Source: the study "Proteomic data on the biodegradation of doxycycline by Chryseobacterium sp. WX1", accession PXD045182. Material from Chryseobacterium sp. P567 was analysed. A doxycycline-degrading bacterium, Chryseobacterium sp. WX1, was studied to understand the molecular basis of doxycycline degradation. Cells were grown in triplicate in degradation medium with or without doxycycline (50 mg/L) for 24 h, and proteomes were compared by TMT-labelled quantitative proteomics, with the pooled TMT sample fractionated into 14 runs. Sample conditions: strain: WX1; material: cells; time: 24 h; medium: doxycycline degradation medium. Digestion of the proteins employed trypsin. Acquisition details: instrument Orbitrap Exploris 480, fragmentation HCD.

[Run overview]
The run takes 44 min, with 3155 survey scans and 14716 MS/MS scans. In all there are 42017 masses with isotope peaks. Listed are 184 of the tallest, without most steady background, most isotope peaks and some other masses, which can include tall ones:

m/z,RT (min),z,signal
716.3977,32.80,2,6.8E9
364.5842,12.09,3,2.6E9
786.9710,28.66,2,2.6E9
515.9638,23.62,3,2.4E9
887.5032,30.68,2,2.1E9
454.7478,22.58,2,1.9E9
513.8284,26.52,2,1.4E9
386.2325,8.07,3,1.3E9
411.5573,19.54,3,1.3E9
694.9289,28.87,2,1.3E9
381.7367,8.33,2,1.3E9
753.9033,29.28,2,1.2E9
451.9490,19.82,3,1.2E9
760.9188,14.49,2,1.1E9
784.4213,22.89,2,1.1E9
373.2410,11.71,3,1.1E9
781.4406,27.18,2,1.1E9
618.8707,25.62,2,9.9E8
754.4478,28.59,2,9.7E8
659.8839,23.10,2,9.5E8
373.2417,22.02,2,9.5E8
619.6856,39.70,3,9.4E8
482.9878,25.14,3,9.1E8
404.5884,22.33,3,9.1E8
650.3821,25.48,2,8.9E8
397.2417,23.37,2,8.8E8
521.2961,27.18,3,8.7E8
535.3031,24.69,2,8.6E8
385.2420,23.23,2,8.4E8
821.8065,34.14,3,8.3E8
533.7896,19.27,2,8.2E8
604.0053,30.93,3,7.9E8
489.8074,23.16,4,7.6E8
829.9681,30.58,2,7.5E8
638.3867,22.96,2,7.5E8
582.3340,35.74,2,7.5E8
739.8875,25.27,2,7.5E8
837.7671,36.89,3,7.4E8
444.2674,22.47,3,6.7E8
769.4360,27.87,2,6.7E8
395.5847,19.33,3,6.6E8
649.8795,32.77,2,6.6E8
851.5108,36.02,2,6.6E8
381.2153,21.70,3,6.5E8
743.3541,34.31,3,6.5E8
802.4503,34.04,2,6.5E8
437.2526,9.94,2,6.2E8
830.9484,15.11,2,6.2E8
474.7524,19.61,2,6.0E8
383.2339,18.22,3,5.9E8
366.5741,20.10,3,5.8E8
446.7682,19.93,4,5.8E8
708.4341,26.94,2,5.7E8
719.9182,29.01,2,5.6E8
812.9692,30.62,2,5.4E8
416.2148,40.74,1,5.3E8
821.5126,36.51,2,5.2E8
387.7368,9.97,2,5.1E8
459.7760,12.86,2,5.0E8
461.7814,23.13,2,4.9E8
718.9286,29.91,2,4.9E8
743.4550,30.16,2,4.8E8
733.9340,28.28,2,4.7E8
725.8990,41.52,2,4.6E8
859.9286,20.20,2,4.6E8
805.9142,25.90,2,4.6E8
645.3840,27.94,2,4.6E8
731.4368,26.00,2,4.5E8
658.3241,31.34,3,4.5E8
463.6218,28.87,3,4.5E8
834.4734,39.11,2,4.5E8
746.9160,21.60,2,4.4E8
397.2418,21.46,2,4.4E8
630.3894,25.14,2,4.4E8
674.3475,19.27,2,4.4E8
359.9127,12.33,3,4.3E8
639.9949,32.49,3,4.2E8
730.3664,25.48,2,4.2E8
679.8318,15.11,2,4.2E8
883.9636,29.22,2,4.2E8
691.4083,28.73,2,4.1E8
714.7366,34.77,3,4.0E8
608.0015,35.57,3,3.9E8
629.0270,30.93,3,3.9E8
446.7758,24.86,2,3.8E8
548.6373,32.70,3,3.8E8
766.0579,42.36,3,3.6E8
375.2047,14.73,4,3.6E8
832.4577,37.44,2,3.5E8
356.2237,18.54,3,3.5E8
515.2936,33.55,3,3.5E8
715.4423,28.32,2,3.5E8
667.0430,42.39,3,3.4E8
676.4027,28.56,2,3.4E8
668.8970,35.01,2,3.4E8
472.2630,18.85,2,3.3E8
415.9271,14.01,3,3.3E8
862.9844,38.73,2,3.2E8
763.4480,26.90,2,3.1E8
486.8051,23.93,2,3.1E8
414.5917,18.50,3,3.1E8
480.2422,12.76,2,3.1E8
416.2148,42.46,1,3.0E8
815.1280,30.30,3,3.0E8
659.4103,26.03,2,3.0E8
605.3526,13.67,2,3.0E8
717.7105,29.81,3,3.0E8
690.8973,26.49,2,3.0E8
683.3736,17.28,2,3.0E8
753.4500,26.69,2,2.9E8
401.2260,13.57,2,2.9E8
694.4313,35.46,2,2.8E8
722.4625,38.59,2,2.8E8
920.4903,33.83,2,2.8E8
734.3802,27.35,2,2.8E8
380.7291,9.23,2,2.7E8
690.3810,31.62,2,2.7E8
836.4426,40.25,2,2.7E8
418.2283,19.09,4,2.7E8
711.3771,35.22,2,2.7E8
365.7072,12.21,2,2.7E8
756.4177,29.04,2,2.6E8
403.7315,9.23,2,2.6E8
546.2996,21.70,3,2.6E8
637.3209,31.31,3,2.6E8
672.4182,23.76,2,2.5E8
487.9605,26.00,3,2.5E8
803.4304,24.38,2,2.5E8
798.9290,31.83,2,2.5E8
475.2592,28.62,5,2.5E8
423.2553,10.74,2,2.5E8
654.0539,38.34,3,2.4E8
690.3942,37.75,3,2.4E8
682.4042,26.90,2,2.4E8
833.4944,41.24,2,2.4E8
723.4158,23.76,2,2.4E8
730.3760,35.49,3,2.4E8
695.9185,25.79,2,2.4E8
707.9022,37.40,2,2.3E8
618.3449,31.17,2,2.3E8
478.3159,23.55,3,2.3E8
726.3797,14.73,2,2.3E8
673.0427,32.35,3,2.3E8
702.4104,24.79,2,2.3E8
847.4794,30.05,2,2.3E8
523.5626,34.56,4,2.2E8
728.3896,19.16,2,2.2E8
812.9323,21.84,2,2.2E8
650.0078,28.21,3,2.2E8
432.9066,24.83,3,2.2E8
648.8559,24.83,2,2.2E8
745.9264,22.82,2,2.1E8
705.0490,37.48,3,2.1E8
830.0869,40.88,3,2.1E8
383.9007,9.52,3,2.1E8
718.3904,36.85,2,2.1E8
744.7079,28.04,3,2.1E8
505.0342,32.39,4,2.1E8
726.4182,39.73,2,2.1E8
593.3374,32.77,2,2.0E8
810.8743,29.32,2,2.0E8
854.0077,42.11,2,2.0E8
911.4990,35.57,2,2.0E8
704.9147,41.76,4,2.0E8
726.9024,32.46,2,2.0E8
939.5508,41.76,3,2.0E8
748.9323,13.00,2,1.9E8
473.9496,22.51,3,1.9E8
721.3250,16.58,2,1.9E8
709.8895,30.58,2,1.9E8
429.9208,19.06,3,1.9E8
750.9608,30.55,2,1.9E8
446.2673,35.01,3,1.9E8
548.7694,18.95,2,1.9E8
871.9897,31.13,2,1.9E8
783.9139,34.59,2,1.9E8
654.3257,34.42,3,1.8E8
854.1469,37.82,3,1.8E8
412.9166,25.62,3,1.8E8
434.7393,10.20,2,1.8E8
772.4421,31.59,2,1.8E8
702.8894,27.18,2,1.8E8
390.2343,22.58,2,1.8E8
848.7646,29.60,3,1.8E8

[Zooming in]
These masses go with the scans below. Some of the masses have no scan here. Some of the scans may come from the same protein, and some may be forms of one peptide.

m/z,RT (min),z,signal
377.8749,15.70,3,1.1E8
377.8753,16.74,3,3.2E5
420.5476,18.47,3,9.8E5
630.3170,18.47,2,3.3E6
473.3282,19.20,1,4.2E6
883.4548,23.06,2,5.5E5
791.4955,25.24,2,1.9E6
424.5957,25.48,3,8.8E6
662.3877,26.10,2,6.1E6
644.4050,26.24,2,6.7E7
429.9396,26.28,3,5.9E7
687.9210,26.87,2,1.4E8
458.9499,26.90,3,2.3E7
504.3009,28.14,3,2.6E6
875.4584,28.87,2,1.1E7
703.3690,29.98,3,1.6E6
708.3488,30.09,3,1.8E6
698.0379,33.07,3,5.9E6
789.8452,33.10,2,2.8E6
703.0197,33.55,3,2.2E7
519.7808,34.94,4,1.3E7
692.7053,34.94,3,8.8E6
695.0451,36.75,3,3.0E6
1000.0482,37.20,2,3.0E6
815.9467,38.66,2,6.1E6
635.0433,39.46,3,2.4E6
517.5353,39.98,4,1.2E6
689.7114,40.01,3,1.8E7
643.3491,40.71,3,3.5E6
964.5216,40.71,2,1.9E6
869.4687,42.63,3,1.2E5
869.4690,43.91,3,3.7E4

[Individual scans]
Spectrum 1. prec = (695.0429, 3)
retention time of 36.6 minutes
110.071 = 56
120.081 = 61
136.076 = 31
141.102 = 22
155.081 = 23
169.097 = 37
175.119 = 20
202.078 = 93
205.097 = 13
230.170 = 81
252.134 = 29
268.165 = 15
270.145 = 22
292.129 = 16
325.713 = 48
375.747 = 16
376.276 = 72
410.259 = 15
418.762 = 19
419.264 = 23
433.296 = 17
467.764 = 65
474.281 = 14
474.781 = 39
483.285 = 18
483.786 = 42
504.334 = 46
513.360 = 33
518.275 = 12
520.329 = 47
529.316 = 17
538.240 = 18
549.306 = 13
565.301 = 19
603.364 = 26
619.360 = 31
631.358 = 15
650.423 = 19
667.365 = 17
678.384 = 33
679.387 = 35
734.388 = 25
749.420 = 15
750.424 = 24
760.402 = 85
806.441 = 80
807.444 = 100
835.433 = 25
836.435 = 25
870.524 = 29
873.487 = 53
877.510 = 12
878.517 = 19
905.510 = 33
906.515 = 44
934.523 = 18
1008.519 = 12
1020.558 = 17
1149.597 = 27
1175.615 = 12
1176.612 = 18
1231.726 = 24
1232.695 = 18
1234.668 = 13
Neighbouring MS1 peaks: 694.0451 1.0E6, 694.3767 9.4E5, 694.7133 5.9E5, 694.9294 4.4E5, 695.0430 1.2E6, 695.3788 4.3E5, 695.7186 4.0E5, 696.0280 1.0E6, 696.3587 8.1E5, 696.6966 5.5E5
Rank 1: [TMT6plex]-NSSLEIFEPGLM[Oxidation]SGK[TMT6plex], near certain, 99%
Peak annotations:
120.081: imm F
230.170: cleaved tag
268.165: PGL internal
376.276: y1
433.296: y2
467.764: y7 2+
518.275: b3
520.329: y3
603.364: a4
631.358: b4
667.365: y4
760.402: b5
870.524: y7-CH4SO
873.487: b6
934.523: y7
1020.558: b7
1149.597: b8

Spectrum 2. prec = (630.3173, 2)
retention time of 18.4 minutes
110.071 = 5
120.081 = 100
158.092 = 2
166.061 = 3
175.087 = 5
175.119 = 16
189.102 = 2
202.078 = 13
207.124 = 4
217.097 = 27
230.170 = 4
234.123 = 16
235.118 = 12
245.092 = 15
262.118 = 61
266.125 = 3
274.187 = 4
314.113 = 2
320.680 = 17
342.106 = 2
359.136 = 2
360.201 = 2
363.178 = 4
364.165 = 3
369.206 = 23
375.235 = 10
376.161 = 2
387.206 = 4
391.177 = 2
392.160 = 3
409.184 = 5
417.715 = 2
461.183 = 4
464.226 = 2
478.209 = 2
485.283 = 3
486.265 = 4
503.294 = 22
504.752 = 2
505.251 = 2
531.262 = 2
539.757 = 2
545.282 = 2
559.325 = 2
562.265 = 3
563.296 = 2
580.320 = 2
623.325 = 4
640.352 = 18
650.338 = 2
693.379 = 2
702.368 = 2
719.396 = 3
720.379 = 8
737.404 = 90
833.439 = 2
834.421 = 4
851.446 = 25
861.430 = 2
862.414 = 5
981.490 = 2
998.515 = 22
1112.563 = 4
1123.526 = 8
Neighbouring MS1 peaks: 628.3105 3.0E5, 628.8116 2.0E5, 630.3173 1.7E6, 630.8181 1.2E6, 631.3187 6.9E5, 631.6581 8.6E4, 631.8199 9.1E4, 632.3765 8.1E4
Rank 1: FNFNPHQTVR, near certain, 99%
Peak annotations:
110.071: imm H
120.081: imm F
158.092: y1-NH3
175.119: y1
207.124: PH-CO internal
234.123: a2
235.118: PH internal
245.092: b2-NH3
262.118: b2
266.125: HQ internal
274.187: y2
320.680: y5 2+
360.201: y6-H2O 2+
363.178: PHQ internal
369.206: y6 2+
375.235: y3
376.161: NFN internal
391.177: b3-H2O
392.160: b3-NH3
409.184: b3
417.715: y7-NH3 2+
464.226: PHQT internal
485.283: y4-H2O
486.265: y4-NH3
503.294: y4
563.296: PHQTV internal
623.325: y5-NH3
640.352: y5
719.396: y6-H2O
720.379: y6-NH3
737.404: y6
833.439: y7-H2O
834.421: y7-NH3
851.446: y7
981.490: y8-NH3
998.515: y8
1112.563: y9

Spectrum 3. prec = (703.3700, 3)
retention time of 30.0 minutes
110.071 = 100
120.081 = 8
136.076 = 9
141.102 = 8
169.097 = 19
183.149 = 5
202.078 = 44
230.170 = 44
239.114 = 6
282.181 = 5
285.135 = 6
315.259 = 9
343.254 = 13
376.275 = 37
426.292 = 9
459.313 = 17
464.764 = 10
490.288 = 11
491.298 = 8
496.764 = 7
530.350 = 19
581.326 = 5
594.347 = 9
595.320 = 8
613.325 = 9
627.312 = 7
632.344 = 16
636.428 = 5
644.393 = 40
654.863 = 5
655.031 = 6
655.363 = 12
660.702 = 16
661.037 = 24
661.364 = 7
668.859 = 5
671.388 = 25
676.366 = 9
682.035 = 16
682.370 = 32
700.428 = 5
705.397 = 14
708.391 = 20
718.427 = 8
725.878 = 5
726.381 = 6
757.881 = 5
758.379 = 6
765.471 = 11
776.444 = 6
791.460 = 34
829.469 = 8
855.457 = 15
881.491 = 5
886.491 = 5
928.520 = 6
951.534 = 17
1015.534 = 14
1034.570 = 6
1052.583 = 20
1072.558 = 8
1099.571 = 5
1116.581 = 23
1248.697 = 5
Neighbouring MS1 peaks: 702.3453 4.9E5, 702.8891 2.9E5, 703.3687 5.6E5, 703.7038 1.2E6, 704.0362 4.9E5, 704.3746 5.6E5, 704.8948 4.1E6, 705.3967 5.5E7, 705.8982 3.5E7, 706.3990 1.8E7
Rank 1: [TMT6plex]-LM[Oxidation]PLEGETHFNAM[Oxidation]K[TMT6plex], near certain, 99%
Peak annotations:
110.071: imm H
120.081: imm F
230.170: cleaved tag
315.259: a1
343.254: b1
376.275: y1
426.292: b2-CH4SO
459.313: y2-CH4SO
464.764: y6-CH4SO 2+
490.288: b2
496.764: y6 2+
530.350: y3-CH4SO
594.347: y3
636.428: b4-CH4SO
644.393: y4-CH4SO
682.035: precursor-CH4SO 3+
682.370: precursor-CH4SO 3+ isotope
700.428: b4
708.391: y4
757.881: b11 2+
758.379: b11 2+ isotope
765.471: b5-CH4SO
791.460: y5-CH4SO
829.469: b5
855.457: y5
886.491: b6
928.520: y6-CH4SO
951.534: b7-CH4SO
1015.534: b7
1052.583: b8-CH4SO
1116.581: b8

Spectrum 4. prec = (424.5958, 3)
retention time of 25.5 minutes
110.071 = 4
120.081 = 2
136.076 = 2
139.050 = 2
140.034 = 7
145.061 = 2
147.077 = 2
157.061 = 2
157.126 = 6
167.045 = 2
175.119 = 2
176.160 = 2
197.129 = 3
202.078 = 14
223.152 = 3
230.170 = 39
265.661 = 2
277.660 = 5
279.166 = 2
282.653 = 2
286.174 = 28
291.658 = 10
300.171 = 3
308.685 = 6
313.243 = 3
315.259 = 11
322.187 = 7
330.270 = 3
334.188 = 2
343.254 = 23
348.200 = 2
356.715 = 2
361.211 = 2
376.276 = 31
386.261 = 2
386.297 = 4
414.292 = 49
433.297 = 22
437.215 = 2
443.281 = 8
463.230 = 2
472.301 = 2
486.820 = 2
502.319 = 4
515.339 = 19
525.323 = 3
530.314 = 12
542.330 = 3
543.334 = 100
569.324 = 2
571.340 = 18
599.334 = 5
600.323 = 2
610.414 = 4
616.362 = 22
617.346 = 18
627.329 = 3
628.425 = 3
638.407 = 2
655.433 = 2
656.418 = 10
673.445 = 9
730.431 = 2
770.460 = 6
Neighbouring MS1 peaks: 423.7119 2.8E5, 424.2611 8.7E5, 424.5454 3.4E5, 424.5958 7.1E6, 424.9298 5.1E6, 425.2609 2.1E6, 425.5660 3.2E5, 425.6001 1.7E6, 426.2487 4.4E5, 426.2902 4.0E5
Rank 1: [TMT6plex]-IAELNS[Dehydrated]GK[TMT6plex], very likely, 90%
Peak annotations:
230.170: cleaved tag
300.171: y4-NH3 2+
308.685: y4 2+
315.259: a1
343.254: b1
356.715: y5-NH3 2+
376.276: y1
386.297: a2
414.292: b2
433.297: y2
502.319: y3
515.339: a3
525.323: b3-H2O
543.334: b3
599.334: y4-NH3
616.362: y4
628.425: a4
638.407: b4-H2O
656.418: b4
770.460: b5

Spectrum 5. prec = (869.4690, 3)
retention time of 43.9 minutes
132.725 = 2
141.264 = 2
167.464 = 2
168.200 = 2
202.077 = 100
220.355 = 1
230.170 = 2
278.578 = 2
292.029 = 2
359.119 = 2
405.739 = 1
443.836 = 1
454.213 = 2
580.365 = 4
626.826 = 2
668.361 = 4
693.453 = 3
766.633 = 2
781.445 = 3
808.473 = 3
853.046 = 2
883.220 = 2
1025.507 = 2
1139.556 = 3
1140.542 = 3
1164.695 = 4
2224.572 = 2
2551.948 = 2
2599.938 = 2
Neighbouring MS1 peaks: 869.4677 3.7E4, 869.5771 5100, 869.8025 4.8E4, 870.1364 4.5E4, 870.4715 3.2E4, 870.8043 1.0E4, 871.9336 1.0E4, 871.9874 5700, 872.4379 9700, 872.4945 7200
Rank 1: [TMT6plex]-GAYFIEDNIAVGGYVDLGFK[TMT6plex], very likely, 90%
Peak annotations:
230.170: cleaved tag
580.365: y3
668.361: b4
693.453: y4
781.445: b5
808.473: y5
1025.507: b7
1139.556: b8

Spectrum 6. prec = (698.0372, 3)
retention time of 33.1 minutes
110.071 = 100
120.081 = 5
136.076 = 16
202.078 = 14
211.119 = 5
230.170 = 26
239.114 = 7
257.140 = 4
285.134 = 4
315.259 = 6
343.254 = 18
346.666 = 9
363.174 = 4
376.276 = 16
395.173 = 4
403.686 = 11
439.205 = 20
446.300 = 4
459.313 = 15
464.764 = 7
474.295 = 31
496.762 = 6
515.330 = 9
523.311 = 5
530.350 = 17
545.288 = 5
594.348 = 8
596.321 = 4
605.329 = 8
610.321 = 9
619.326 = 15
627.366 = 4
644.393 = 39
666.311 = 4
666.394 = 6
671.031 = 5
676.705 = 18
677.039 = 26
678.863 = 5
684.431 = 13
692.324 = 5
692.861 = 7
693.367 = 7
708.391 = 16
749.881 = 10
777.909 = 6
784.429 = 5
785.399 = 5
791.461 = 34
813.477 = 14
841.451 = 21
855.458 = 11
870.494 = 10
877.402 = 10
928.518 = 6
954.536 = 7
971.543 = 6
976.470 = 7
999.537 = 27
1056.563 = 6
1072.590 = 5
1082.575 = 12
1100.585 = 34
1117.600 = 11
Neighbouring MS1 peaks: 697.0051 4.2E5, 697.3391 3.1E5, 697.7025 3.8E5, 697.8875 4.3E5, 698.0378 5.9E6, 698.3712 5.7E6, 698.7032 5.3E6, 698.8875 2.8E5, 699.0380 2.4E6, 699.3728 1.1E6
Compared with scan 3, this peptide measures about 16.00 Da lighter. Recurring here: that scan's b1, y1, y3, y4, y5 and y6 2+. Shifted by that mass: that scan's b2 to 474.295, b4 to 684.431, b5 to 813.477, b6 to 870.494, b7 to 999.537.
Rank 1: [TMT6plex]-LMPLEGETHFNAM[Oxidation]K[TMT6plex], near certain, 99%
Peak annotations:
110.071: imm H
120.081: imm F
211.119: TH-CO internal
230.170: cleaved tag
239.114: TH internal
257.140: HF-CO internal
285.134: HF internal
315.259: a1
343.254: b1
376.276: y1
446.300: a2
459.313: y2-CH4SO
464.764: y6-CH4SO 2+
474.295: b2
496.762: y6 2+
523.311: y2
530.350: y3-CH4SO
594.348: y3
610.321: b9-H2O 2+
619.326: b9 2+
644.393: y4-CH4SO
676.705: precursor-CH4SO 3+
677.039: precursor-CH4SO 3+ isotope
684.431: b4
692.861: b10 2+
693.367: b10 2+ isotope
708.391: y4
749.881: b11 2+
785.399: b12 2+
791.461: y5-CH4SO
813.477: b5
855.458: y5
870.494: b6
928.518: y6-CH4SO
971.543: a7
999.537: b7
1072.590: a8
1082.575: b8-H2O
1100.585: b8

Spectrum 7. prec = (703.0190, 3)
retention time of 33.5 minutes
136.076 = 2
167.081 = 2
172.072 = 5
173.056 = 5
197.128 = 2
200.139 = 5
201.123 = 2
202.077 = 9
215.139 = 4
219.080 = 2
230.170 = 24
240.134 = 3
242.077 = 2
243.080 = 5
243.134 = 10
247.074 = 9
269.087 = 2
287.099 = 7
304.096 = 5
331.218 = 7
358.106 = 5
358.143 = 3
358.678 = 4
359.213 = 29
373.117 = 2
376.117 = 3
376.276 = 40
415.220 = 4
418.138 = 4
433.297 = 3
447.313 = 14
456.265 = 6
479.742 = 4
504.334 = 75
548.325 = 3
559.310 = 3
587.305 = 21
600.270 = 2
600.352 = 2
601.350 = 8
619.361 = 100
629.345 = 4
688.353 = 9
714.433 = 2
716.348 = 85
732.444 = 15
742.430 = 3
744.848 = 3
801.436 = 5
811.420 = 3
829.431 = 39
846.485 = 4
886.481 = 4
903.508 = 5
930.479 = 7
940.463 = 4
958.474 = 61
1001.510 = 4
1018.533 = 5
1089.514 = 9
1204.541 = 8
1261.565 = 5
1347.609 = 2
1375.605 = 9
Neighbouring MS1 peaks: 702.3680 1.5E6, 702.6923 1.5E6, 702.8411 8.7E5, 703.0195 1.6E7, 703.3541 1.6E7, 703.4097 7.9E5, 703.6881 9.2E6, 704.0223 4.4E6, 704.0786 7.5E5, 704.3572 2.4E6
Rank 1: [TMT6plex]-EPMELEMDGNIDGAK[TMT6plex], near certain, 99%
Peak annotations:
172.072: GN internal
173.056: DG internal
215.139: EL-CO internal
219.080: MD-CO internal
230.170: cleaved tag
243.134: EL internal
247.074: MD internal
287.099: DGN internal
304.096: MDG internal
331.218: a1
358.106: EMD-H2O internal
358.143: PME internal
359.213: b1
376.117: EMD internal
376.276: y1
418.138: MDGN internal
447.313: y2
456.265: b2
504.334: y3
559.310: a3
587.305: b3
600.270: PMELE internal
601.350: y4-H2O
619.361: y4
688.353: a4
714.433: y5-H2O
716.348: b4
732.444: y5
801.436: a5
811.420: b5-H2O
829.431: b5
846.485: y6
886.481: y7-NH3
903.508: y7
930.479: a6
940.463: b6-H2O
958.474: b6
1001.510: y8-NH3
1018.533: y8
1089.514: b7
1204.541: b8
1261.565: b9
1347.609: a10
1375.605: b10

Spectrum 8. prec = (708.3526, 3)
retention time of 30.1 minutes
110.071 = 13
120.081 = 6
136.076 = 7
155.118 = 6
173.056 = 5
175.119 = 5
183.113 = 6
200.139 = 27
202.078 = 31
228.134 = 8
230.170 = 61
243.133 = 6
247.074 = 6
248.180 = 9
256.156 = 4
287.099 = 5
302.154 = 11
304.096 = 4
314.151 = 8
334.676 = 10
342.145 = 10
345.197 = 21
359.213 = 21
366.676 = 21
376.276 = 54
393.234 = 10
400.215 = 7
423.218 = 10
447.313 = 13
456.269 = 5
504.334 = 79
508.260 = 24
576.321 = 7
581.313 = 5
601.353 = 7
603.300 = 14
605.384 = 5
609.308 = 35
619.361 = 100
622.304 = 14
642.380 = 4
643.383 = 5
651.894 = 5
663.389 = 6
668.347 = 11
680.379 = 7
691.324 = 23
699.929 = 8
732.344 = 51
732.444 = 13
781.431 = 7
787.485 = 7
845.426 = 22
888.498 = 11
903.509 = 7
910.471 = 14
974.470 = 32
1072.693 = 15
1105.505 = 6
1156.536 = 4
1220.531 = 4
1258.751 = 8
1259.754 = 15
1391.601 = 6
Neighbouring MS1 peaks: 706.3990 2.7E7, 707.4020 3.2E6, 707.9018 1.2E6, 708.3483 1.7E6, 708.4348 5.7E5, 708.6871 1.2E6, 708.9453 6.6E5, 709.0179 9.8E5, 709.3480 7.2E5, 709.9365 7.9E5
Compared with scan 7, this peptide measures about 16.00 Da heavier. The peaks in common include scan 7's b1, b2, y1, y2, y3, y4, y5 and y7. Moved by the same mass: that scan's b3 to 603.300, b4 to 732.344, b5 to 845.426, b6 to 974.470, b7 to 1105.505.
Rank 1: [TMT6plex]-EPM[Oxidation]ELEMDGNIDGAK[TMT6plex], near certain, 99%
Peak annotations:
173.056: DG internal
200.139: NI-CO internal
228.134: NI internal
230.170: cleaved tag
243.133: EL internal
247.074: MD internal
287.099: DGN internal
304.096: MDG internal
359.213: b1
376.276: y1
447.313: y2
456.269: b2
504.334: y3
601.353: y4-H2O
603.300: b3
619.361: y4
668.347: b4-CH4SO
732.344: b4
732.444: y5
781.431: b5-CH4SO
845.426: b5
903.509: y7
910.471: b6-CH4SO
974.470: b6
1105.505: b7
1156.536: b8-CH4SO
1220.531: b8
1391.601: b10

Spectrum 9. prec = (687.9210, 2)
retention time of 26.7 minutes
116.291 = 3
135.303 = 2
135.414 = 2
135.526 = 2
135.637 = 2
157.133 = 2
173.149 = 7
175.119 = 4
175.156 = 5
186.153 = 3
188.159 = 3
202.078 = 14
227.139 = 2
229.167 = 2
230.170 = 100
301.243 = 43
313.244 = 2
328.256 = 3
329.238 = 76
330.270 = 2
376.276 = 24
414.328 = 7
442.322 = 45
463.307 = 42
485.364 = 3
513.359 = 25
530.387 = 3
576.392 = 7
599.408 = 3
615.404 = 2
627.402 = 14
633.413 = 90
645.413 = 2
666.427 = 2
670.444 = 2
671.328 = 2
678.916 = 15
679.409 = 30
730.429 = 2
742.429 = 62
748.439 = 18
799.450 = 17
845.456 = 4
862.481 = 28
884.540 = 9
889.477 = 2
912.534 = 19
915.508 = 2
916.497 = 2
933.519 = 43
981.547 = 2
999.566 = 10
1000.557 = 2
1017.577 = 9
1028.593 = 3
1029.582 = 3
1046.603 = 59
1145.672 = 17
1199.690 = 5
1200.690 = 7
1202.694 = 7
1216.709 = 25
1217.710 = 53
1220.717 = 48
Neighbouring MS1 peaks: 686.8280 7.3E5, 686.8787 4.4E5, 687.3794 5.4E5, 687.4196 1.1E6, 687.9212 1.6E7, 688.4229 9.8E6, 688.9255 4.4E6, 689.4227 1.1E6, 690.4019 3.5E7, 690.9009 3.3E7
Rank 1: [TMT6plex]-VLANDGISK[TMT6plex], near certain, 99%
Peak annotations:
230.170: cleaved tag
301.243: a1
329.238: b1
376.276: y1
414.328: a2
442.322: b2
463.307: y2
485.364: a3
513.359: b3
576.392: y3
599.408: a4
615.404: y4-H2O
627.402: b4
633.413: y4
678.916: precursor-H2O 2+
679.409: precursor-NH3 2+
730.429: y5-H2O
742.429: b5
748.439: y5
799.450: b6
845.456: y6-NH3
862.481: y6
884.540: a7
912.534: b7
915.508: y7-H2O
916.497: y7-NH3
933.519: y7
981.547: b8-H2O
999.566: b8
1028.593: y8-H2O
1029.582: y8-NH3
1046.603: y8

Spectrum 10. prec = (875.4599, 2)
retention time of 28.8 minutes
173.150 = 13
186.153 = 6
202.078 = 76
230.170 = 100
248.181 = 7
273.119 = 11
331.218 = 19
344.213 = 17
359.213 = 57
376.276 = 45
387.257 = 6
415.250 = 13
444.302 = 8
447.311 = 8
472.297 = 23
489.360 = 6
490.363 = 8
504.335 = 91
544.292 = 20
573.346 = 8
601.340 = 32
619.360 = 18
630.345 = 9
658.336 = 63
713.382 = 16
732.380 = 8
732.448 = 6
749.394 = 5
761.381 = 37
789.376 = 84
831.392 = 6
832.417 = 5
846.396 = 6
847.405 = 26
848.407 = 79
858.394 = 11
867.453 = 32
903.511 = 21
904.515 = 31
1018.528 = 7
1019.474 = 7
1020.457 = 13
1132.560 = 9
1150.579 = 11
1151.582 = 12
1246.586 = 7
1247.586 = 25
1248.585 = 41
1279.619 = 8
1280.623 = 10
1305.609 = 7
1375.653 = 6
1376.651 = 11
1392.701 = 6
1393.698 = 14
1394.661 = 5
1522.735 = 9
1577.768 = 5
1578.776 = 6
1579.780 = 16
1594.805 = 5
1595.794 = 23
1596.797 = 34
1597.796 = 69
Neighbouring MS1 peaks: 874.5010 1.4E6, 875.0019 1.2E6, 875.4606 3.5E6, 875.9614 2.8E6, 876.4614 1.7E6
Compared with scan 7, the neutral mass is about 357.13 Da lighter. Shared peaks include that scan's b1, y1, y2, y3, y4, y5, y7 and y8. Moved by the same mass: that scan's b5 to 472.297 (b2 here), b6 to 601.340 (b3 here), b7 to 732.380 (b4 here), b8 to 847.405 (b5 here).
Rank 1: [TMT6plex]-ELEMDGNIDGAK[TMT6plex], near certain, 99%
Peak annotations:
230.170: cleaved tag
331.218: a1
359.213: b1
376.276: y1
444.302: a2
447.311: y2
472.297: b2
504.335: y3
573.346: a3
601.340: b3
619.360: y4
732.380: b4
732.448: y5
847.405: b5
903.511: y7
1018.528: y8
1132.560: y9-NH3
1246.586: b9

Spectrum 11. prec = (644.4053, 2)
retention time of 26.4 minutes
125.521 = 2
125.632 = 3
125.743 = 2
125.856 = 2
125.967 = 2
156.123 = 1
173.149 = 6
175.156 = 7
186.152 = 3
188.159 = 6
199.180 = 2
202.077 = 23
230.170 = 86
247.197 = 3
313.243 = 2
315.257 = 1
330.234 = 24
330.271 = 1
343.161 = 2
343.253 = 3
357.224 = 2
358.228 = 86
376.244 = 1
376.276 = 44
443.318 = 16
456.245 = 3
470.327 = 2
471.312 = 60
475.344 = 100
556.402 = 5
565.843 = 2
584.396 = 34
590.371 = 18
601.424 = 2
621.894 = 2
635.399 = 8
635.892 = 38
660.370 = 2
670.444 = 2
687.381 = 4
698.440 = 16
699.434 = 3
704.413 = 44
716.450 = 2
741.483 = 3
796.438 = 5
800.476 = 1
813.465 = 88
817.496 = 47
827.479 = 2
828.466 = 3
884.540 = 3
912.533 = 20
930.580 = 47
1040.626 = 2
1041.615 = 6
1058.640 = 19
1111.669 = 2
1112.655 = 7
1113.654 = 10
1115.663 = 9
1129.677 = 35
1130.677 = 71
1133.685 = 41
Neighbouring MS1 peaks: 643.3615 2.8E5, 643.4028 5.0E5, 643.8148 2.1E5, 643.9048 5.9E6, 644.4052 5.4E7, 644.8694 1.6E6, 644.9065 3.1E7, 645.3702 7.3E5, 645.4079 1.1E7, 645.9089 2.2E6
Rank 1: [TMT6plex]-QIINDVK[TMT6plex], near certain, 98%
Peak annotations:
230.170: cleaved tag
330.234: a1
343.161: IND internal
358.228: b1
376.276: y1
443.318: a2
456.245: IIND internal
471.312: b2
475.344: y2
556.402: a3
584.396: b3
590.371: y3
635.399: precursor-H2O 2+
635.892: precursor-NH3 2+
670.444: a4
687.381: y4-NH3
698.440: b4
704.413: y4
796.438: b5-NH3
800.476: y5-NH3
813.465: b5
817.496: y5
884.540: a6
912.533: b6
930.580: y6

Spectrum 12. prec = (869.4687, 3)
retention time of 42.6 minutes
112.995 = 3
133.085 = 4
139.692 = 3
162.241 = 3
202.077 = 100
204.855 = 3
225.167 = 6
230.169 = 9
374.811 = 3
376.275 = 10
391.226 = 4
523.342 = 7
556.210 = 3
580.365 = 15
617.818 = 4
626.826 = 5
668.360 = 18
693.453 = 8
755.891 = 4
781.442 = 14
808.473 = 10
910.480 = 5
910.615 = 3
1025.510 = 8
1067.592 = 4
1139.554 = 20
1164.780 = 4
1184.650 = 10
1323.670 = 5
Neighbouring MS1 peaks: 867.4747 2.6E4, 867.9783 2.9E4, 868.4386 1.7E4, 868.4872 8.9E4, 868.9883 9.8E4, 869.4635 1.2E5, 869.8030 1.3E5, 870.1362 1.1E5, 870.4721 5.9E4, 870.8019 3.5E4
The same precursor as scan 5. Shared peaks include that scan's b4, b5, b7, b8, y3, y4 and y5.
Rank 1: [TMT6plex]-GAYFIEDNIAVGGYVDLGFK[TMT6plex], near certain, 99%
Peak annotations:
230.169: cleaved tag
376.275: y1
523.342: y2
580.365: y3
668.360: b4
693.453: y4
781.442: b5
808.473: y5
910.480: b6
1025.510: b7
1139.554: b8
1184.650: y9
1323.670: b10

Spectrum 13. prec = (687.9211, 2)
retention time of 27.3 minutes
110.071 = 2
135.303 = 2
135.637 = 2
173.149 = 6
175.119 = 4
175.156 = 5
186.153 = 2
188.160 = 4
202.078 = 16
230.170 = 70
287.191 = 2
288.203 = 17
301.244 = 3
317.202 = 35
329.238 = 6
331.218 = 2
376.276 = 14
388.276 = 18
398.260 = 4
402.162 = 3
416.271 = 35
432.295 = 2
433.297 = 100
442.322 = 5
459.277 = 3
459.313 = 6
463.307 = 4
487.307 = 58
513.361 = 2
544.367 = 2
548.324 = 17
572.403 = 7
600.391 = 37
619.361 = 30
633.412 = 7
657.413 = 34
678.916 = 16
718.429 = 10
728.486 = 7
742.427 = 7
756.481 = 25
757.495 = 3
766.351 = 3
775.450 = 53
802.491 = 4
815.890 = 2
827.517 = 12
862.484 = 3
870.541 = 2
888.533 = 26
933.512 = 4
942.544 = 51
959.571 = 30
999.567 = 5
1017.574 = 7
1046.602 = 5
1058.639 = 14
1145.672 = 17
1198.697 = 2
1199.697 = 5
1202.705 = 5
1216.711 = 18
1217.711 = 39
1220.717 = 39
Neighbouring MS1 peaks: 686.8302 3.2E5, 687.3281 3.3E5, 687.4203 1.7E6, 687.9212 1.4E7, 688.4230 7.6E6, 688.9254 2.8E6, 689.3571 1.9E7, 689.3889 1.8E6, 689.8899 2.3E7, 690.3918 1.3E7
The same precursor as scan 9. Shared peaks include that scan's b5, b8, y1, y2, y4, y6, y7 and y8.
Rank 1: [TMT6plex]-VLANDGISK[TMT6plex], very likely, 90%
Peak annotations:
230.170: cleaved tag
301.244: a1
329.238: b1
376.276: y1
442.322: b2
463.307: y2
513.361: b3
633.412: y4
678.916: precursor-H2O 2+
742.427: b5
862.484: y6
933.512: y7
999.567: b8
1046.602: y8

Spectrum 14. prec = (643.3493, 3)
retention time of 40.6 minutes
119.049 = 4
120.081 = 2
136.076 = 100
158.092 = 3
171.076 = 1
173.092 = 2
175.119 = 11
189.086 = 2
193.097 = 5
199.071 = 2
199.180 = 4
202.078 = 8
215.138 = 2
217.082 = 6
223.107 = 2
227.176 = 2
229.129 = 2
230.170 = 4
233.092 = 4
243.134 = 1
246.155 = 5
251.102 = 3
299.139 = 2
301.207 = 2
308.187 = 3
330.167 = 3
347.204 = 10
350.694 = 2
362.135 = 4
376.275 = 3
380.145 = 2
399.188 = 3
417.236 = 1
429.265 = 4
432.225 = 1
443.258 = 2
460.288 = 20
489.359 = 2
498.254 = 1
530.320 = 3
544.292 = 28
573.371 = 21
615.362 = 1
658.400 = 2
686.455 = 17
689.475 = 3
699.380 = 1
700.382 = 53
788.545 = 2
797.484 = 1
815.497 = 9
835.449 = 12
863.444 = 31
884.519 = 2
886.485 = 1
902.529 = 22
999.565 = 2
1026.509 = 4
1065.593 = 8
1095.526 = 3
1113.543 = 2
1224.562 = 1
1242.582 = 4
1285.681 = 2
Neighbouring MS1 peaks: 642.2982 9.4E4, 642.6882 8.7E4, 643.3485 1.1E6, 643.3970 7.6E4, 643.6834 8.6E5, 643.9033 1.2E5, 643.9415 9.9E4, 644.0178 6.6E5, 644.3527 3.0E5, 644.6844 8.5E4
Rank 1: [TMT6plex]-AQDVGYYSELILTAR, near certain, 99%
Peak annotations:
136.076: imm Y
158.092: y1-NH3
173.092: TA internal
175.119: y1
189.086: SE-CO internal
199.071: SE-H2O internal
199.180: LI-CO internal
215.138: LT internal
217.082: SE internal
223.107: YS-CO internal
227.176: LI internal
229.129: y2-NH3
230.170: cleaved tag
233.092: YS-H2O internal
243.134: EL internal
246.155: y2
251.102: YS internal
301.207: b1
330.167: SEL internal
347.204: y3
362.135: YSE-H2O internal
380.145: YSE internal
429.265: b2
443.258: y4-NH3
460.288: y4
544.292: b3
573.371: y5
686.455: y6
700.382: b5
797.484: y7-H2O
815.497: y7
835.449: a6
863.444: b6
884.519: y8-H2O
902.529: y8
1026.509: b7
1065.593: y9
1095.526: b8-H2O
1113.543: b8
1224.562: b9-H2O
1242.582: b9
1285.681: y11

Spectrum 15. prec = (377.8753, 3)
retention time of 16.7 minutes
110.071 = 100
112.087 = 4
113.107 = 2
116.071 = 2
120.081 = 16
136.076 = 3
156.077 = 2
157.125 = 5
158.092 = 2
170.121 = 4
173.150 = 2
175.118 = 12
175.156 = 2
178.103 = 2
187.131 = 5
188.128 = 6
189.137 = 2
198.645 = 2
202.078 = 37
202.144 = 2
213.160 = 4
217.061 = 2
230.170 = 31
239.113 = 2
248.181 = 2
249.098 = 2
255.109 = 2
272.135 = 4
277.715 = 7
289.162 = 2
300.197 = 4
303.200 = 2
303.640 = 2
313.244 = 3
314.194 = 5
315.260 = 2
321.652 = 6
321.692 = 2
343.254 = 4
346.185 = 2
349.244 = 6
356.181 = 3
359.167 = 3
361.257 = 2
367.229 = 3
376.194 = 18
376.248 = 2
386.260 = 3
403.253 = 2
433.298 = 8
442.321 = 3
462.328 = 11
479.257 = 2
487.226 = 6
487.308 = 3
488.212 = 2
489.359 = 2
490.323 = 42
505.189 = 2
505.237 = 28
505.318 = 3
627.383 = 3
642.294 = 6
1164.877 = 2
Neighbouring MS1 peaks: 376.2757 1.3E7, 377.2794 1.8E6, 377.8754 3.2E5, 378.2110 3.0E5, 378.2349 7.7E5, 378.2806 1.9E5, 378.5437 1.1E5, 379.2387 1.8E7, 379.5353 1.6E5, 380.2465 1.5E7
Rank 1: [TMT6plex]-FLHESNR, very likely, 95%
Peak annotations:
110.071: imm H
112.087: imm R-NH3
120.081: imm F
158.092: y1-NH3
175.118: y1
230.170: cleaved tag
272.135: y2-NH3
289.162: y2
314.194: b3 2+
321.652: y5 2+
349.244: a1
359.167: y3-NH3
376.194: y3
462.328: a2
479.257: b6 2+
487.226: y4-H2O
488.212: y4-NH3
490.323: b2
505.237: y4
627.383: b3
642.294: y5

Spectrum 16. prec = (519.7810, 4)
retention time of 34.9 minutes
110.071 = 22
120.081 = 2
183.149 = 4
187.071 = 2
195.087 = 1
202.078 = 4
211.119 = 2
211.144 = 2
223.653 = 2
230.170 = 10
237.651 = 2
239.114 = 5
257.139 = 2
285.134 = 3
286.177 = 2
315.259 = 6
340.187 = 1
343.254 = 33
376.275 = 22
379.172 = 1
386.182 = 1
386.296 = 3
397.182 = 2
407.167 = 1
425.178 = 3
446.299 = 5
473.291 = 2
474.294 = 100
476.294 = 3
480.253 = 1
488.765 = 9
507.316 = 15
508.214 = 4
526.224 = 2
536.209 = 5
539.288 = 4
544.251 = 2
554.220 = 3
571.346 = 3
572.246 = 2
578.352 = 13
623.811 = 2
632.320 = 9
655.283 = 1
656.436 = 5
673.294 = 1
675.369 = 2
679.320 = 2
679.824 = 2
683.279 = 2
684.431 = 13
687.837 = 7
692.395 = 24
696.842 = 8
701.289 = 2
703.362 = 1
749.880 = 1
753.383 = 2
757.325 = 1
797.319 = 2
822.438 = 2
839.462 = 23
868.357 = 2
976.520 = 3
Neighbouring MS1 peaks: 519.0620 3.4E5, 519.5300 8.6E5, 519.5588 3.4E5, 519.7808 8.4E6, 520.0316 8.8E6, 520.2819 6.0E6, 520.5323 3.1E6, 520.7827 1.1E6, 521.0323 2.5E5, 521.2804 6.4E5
Compared with scan 6, the neutral mass is about 15.99 Da lighter. The peaks in common include scan 6's b1, b2, b4, b11 2+ and y1. Shifted by that mass, divided by the ion's charge: scan 6's y2 to 507.316, y3 to 578.352, y4 to 692.395, y5 to 839.462, y6 2+ to 488.765.
Rank 1: [TMT6plex]-LMPLEGETHFNAMK[TMT6plex], near certain, 99%
Peak annotations:
110.071: imm H
120.081: imm F
183.149: PL-CO internal
187.071: EG internal
211.119: TH-CO internal
211.144: PL internal
230.170: cleaved tag
239.114: TH internal
257.139: HF-CO internal
285.134: HF internal
315.259: a1
340.187: PLE internal
343.254: b1
376.275: y1
386.182: THF internal
425.178: GETH internal
446.299: a2
474.294: b2
480.253: y6-NH3 2+
488.765: y6 2+
507.316: y2
539.288: y7 2+
571.346: b3
578.352: y3
623.811: y9-NH3 2+
632.320: y9 2+
656.436: a4
675.369: y4-NH3
684.431: b4
687.837: y10-H2O 2+
692.395: y4
696.842: y10 2+
749.880: b11 2+
753.383: y11 2+
822.438: y5-NH3
839.462: y5
976.520: y6

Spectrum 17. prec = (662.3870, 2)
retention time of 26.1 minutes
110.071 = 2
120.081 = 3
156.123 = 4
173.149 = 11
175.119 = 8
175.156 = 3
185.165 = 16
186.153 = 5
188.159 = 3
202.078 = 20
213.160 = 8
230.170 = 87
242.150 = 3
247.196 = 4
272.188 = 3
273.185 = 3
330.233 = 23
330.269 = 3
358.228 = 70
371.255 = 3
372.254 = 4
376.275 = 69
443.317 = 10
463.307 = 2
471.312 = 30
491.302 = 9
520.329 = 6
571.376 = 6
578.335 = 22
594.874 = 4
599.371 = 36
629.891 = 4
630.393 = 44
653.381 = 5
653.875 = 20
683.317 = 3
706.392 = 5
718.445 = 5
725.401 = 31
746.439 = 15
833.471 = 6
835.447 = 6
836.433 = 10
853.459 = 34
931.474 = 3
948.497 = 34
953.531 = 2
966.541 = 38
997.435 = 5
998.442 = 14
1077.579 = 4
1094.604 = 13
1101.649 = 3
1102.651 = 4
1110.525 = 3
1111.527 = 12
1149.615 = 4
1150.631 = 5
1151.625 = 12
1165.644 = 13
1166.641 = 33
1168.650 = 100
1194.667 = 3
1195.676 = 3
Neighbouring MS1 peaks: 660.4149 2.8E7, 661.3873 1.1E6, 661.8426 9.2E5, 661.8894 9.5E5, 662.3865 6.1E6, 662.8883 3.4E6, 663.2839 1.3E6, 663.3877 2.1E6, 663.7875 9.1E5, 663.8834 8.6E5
Rank 1: [TMT6plex]-QIQFSDK[TMT6plex], near certain, 99%
Peak annotations:
120.081: imm F
230.170: cleaved tag
242.150: IQ internal
330.233: a1
358.228: b1
376.275: y1
443.317: a2
471.312: b2
491.302: y2
571.376: a3
578.335: y3
599.371: b3
653.381: precursor-H2O 2+
653.875: precursor-NH3 2+
718.445: a4
725.401: y4
746.439: b4
833.471: b5
835.447: y5-H2O
836.433: y5-NH3
853.459: y5
931.474: b6-NH3
948.497: b6
966.541: y6

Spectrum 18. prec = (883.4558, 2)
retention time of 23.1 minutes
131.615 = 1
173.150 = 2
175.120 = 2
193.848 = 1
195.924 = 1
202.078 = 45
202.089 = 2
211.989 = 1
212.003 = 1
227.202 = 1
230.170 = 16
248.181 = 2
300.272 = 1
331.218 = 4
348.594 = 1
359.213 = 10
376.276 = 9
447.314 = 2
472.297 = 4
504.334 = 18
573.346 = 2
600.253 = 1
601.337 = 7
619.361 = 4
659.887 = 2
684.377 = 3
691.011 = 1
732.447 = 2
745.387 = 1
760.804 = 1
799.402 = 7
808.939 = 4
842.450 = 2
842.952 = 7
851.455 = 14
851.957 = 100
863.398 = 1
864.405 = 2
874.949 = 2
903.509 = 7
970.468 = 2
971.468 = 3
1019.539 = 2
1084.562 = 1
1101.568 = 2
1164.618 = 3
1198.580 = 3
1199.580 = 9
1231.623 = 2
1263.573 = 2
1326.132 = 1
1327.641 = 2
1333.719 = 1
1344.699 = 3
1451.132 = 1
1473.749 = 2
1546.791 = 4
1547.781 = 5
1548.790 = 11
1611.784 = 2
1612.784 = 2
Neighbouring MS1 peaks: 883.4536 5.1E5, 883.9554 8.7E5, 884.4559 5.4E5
Compared with scan 10, this peptide measures about 15.99 Da heavier. Recurring here: that scan's b2, b3, y1, y2, y3, y4, y5 and y7. Shifted by that mass: scan 10's b5 to 863.398.
Rank 1: [TMT6plex]-ELEM[Oxidation]DGNIDGAK[TMT6plex], near certain, 99%
Peak annotations:
230.170: cleaved tag
331.218: a1
359.213: b1
376.276: y1
447.314: y2
472.297: b2
504.334: y3
573.346: a3
601.337: b3
619.361: y4
684.377: b4-CH4SO
732.447: y5
799.402: b5-CH4SO
851.455: precursor-CH4SO 2+
863.398: b5
874.949: precursor-NH3 2+
903.509: y7
970.468: b7-CH4SO
1101.568: y9-CH4SO
1198.580: b9-CH4SO

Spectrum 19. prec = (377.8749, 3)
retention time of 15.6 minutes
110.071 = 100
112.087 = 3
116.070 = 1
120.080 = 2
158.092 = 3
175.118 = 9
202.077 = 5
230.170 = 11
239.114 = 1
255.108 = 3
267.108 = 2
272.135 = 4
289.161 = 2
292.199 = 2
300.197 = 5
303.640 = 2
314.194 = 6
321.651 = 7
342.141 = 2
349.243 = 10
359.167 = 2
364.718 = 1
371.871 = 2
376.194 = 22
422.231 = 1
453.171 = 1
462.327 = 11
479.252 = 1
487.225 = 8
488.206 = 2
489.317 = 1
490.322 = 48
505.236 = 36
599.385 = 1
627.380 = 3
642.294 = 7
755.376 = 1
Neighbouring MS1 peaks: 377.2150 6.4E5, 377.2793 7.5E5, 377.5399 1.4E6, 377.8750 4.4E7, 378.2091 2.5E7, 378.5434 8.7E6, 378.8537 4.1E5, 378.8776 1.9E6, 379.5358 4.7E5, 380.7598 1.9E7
The same precursor as scan 15. Recurring here: that scan's b3 2+, b6 2+, y1, y2, y3, y4, y5 and y5 2+.
Rank 1: [TMT6plex]-FLHESNR, near certain, 99%
Peak annotations:
110.071: imm H
112.087: imm R-NH3
120.080: imm F
158.092: y1-NH3
175.118: y1
230.170: cleaved tag
239.114: HE-CO internal
267.108: HE internal
272.135: y2-NH3
289.161: y2
314.194: b3 2+
321.651: y5 2+
349.243: a1
359.167: y3-NH3
371.871: precursor-H2O 3+
376.194: y3
422.231: b5 2+
462.327: a2
479.252: b6 2+
487.225: y4-H2O
488.206: y4-NH3
490.322: b2
505.236: y4
599.385: a3
627.380: b3
642.294: y5
755.376: y6

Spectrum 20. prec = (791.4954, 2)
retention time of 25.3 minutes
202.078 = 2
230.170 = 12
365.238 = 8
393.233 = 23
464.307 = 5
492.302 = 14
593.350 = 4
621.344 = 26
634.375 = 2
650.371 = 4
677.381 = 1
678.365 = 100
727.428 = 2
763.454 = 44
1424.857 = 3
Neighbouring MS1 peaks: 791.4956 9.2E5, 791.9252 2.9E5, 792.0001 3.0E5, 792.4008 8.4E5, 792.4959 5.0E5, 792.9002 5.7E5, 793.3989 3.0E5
Rank 1: [TMT6plex]-K[TMT6plex]VDELYK[TMT6plex], toss-up, 50%
Peak annotations:
230.170: cleaved tag
763.454: y4-H2O

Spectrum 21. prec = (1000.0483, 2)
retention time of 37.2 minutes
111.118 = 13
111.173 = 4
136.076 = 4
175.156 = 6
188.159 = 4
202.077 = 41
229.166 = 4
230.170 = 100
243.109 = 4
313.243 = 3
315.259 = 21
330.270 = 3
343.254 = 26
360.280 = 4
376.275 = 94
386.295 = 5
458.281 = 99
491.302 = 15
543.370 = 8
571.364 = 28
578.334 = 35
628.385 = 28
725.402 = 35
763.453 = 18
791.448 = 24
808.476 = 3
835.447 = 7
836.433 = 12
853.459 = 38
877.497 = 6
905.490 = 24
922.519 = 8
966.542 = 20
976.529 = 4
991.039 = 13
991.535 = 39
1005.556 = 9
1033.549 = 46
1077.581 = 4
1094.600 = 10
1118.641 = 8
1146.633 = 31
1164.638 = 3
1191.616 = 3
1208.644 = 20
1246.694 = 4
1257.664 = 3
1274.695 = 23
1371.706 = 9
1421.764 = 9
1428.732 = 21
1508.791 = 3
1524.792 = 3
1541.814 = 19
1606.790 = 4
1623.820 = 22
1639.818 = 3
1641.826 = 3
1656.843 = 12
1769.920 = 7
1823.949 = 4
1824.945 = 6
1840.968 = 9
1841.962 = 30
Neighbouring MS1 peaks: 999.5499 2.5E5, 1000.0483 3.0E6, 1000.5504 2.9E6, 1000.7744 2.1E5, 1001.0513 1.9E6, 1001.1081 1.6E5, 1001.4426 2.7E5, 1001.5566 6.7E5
Compared with scan 17, this peptide measures about 675.32 Da heavier. The peaks in common include that scan's y1, y2, y3, y4, y5 and y6. Moved by the same mass: scan 17's b1 to 1033.549 (b7 here), b2 to 1146.633 (b8 here), b3 to 1274.695 (b9 here), b4 to 1421.764 (b10 here), b5 to 1508.791 (b11 here).
Rank 1: [TMT6plex]-LDLGYNQIQFSDK[TMT6plex], near certain, 99%
Peak annotations:
136.076: imm Y
230.170: cleaved tag
243.109: NQ internal
315.259: a1
343.254: b1
376.275: y1
458.281: b2
491.302: y2
543.370: a3
571.364: b3
578.334: y3
628.385: b4
725.402: y4
763.453: a5
791.448: b5
835.447: y5-H2O
836.433: y5-NH3
853.459: y5
877.497: a6
905.490: b6
966.542: y6
991.039: precursor-H2O 2+
991.535: precursor-NH3 2+
1005.556: a7
1033.549: b7
1077.581: y7-NH3
1094.600: y7
1118.641: a8
1146.633: b8
1191.616: y8-NH3
1208.644: y8
1246.694: a9
1257.664: b9-NH3
1274.695: b9
1371.706: y9
1421.764: b10
1428.732: y10
1508.791: b11
1524.792: y11-NH3
1541.814: y11
1606.790: b12-NH3
1623.820: b12
1639.818: y12-NH3
1656.843: y12

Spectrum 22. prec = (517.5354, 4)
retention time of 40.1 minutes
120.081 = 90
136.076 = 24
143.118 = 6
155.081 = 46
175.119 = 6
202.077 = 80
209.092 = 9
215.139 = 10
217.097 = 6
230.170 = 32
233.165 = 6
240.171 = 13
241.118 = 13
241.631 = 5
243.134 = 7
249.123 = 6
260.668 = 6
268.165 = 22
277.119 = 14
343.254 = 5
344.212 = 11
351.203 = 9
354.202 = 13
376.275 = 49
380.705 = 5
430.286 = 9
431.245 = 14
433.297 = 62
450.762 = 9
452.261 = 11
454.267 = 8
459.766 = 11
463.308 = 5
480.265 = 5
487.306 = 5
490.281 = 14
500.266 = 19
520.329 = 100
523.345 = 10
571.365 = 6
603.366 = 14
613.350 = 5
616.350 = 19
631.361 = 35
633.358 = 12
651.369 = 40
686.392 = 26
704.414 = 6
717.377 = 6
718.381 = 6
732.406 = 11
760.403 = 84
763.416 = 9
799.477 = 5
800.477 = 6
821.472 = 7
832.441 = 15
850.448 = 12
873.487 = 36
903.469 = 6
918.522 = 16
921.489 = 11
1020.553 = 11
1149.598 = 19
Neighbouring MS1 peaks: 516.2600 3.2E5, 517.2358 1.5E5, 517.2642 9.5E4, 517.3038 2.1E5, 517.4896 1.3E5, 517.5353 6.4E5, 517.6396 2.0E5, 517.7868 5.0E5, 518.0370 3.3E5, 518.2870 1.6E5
Relative to scan 1, the neutral mass is about 15.99 Da lighter. Recurring here: scan 1's b4, b5, b6, b7, b8, y1, y2 and y3. Shifted by that mass, divided by the ion's charge: scan 1's y4 to 651.369, y7 to 918.522, y7 2+ to 459.766.
Rank 1: [TMT6plex]-NSSLEIFEPGLMSGK[TMT6plex], near certain, 99%
Peak annotations:
120.081: imm F
155.081: PG internal
215.139: LE-CO internal
230.170: cleaved tag
243.134: LE internal
249.123: FE-CO internal
260.668: y3 2+
268.165: PGL internal
277.119: FE internal
344.212: b1
376.275: y1
431.245: b2
433.297: y2
450.762: y7-H2O 2+
459.766: y7 2+
490.281: a3
500.266: b3-H2O
520.329: y3
603.366: a4
613.350: b4-H2O
631.361: b4
633.358: y4-H2O
651.369: y4
732.406: a5
760.403: b5
821.472: y6
873.487: b6
918.522: y7
1020.553: b7
1149.598: b8

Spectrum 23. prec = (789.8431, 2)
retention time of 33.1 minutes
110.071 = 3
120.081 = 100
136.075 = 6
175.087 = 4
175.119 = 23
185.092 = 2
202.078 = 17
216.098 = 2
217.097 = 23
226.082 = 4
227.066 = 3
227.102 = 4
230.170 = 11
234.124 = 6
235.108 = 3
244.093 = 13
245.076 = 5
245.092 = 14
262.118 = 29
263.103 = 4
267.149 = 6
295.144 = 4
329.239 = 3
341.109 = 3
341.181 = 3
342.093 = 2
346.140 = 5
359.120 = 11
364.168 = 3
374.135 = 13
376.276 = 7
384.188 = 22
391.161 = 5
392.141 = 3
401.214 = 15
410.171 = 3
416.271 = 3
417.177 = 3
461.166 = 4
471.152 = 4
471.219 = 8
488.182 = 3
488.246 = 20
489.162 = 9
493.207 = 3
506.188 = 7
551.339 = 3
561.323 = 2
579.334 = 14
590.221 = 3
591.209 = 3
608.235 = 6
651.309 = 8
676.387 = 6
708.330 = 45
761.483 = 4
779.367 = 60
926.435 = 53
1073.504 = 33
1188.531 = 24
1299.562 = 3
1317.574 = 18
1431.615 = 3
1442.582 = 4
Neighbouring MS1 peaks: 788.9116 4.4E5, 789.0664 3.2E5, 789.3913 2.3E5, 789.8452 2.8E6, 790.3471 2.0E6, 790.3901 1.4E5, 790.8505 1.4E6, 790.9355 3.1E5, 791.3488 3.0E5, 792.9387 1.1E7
Rank 1: FNEDFFAGYSPER, near certain, 99%
Peak annotations:
120.081: imm F
136.075: imm Y
175.119: y1
185.092: SP internal
216.098: NE-CO internal
226.082: NE-H2O internal
227.066: ED-H2O internal
227.102: PE internal
234.124: a2
235.108: DF-CO internal
244.093: NE internal
245.076: ED internal
245.092: b2-NH3
262.118: b2
263.103: DF internal
267.149: FF-CO internal
295.144: FF internal
341.109: NED-H2O internal
359.120: NED internal
374.135: b3-NH3
384.188: y3-NH3
391.161: b3
401.214: y3
410.171: DFF internal
471.219: y4-NH3
488.182: b4-H2O
488.246: y4
489.162: b4-NH3
506.188: b4
651.309: y5
708.330: y6
779.367: y7
926.435: y8
1073.504: y9
1188.531: y10
1299.562: y11-H2O
1317.574: y11
1431.615: y12

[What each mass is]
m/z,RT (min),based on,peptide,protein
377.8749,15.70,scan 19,[TMT6plex]-FLHESNR,3-phosphoglycerate dehydrogenase (A0A411DT63)
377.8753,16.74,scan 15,[TMT6plex]-FLHESNR,3-phosphoglycerate dehydrogenase (A0A411DT63)
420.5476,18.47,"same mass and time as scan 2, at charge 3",FNFNPHQTVR,Uncharacterized protein (A0A1Z3W5A7)
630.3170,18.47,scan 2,FNFNPHQTVR,Uncharacterized protein (A0A1Z3W5A7)
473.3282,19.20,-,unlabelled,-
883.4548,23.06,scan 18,[TMT6plex]-ELEM[Oxidation]DGNIDGAK[TMT6plex],Rhodanese-like domain-containing protein (A0A411DQU1)
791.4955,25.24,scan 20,[TMT6plex]-K[TMT6plex]VDELYK[TMT6plex] (only a guess),"Nucleotide sugar dehydrogenase (A0A411DQT2), if the peptide is right"
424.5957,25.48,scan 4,[TMT6plex]-IAELNS[Dehydrated]GK[TMT6plex],Nucleotide sugar dehydrogenase (A0A411DQT2)
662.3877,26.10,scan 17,[TMT6plex]-QIQFSDK[TMT6plex],Uncharacterized protein (A0A1Z3W5A7)
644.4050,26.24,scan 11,[TMT6plex]-QIINDVK[TMT6plex],Uncharacterized protein (A0A1Z3W4I5)
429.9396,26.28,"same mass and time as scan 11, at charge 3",[TMT6plex]-QIINDVK[TMT6plex],Uncharacterized protein (A0A1Z3W4I5)
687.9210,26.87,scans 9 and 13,[TMT6plex]-VLANDGISK[TMT6plex],3-phosphoglycerate dehydrogenase (A0A411DT63)
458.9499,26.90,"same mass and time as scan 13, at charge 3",[TMT6plex]-VLANDGISK[TMT6plex],3-phosphoglycerate dehydrogenase (A0A411DT63)
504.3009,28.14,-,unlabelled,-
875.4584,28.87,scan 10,[TMT6plex]-ELEMDGNIDGAK[TMT6plex],Rhodanese-like domain-containing protein (A0A411DQU1)
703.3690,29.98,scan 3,[TMT6plex]-LM[Oxidation]PLEGETHFNAM[Oxidation]K[TMT6plex],3-phosphoglycerate dehydrogenase (A0A411DT63)
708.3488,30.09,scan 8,[TMT6plex]-EPM[Oxidation]ELEMDGNIDGAK[TMT6plex],Rhodanese-like domain-containing protein (A0A411DQU1)
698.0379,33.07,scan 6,[TMT6plex]-LMPLEGETHFNAM[Oxidation]K[TMT6plex],3-phosphoglycerate dehydrogenase (A0A411DT63)
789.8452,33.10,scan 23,FNEDFFAGYSPER,Nucleotide sugar dehydrogenase (A0A411DQT2)
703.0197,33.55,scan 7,[TMT6plex]-EPMELEMDGNIDGAK[TMT6plex],Rhodanese-like domain-containing protein (A0A411DQU1)
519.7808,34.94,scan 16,[TMT6plex]-LMPLEGETHFNAMK[TMT6plex],3-phosphoglycerate dehydrogenase (A0A411DT63)
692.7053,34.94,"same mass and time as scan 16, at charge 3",[TMT6plex]-LMPLEGETHFNAMK[TMT6plex],3-phosphoglycerate dehydrogenase (A0A411DT63)
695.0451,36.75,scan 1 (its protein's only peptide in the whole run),[TMT6plex]-NSSLEIFEPGLM[Oxidation]SGK[TMT6plex],MCE family protein (A0A411DP20) (rests on one peptide)
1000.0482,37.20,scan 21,[TMT6plex]-LDLGYNQIQFSDK[TMT6plex],Uncharacterized protein (A0A1Z3W5A7)
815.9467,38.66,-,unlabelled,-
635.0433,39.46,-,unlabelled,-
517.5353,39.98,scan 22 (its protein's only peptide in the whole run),[TMT6plex]-NSSLEIFEPGLMSGK[TMT6plex],MCE family protein (A0A411DP20) (rests on one peptide)
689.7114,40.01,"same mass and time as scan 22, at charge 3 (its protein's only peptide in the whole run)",[TMT6plex]-NSSLEIFEPGLMSGK[TMT6plex],MCE family protein (A0A411DP20) (rests on one peptide)
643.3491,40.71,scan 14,[TMT6plex]-AQDVGYYSELILTAR,Nucleotide sugar dehydrogenase (A0A411DQT2)
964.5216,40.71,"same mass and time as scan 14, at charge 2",[TMT6plex]-AQDVGYYSELILTAR,Nucleotide sugar dehydrogenase (A0A411DQT2)
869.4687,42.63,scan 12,[TMT6plex]-GAYFIEDNIAVGGYVDLGFK[TMT6plex],Uncharacterized protein (A0A1Z3W4I5)
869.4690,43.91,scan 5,[TMT6plex]-GAYFIEDNIAVGGYVDLGFK[TMT6plex],Uncharacterized protein (A0A1Z3W4I5)

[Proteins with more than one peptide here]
- Scans 2, 17 and 21: 3 peptides of Uncharacterized protein (EG352_13240, A0A1Z3W5A7, Chryseobacterium indologenes). These scans cover residues 69-91 of its 296 residues.
- Scans 3, 6, 9, 13, 15, 16 and 19: 3 peptides of 3-phosphoglycerate dehydrogenase (EU348_21270, A0A411DT63, Chryseobacterium indologenes). These scans cover residues 3-11 and 115-135 of its 321 residues.
- Scans 4, 14 and 23: 3 peptides of Nucleotide sugar dehydrogenase (EU348_16750, A0A411DQT2, Chryseobacterium indologenes). These scans cover residues 39-46, 152-164 and 282-296 of its 431 residues. Scan 20 may belong here too.
- Scans 5, 11 and 12: 2 peptides of Uncharacterized protein (EG352_11610, A0A1Z3W4I5, Chryseobacterium indologenes). These scans cover residues 55-74 and 190-196 of its 196 residues.
- Scans 7, 8, 10 and 18: 2 peptides of Rhodanese-like domain-containing protein (EU348_16500, A0A411DQU1, Chryseobacterium indologenes). These scans cover residues 19-33 of its 99 residues.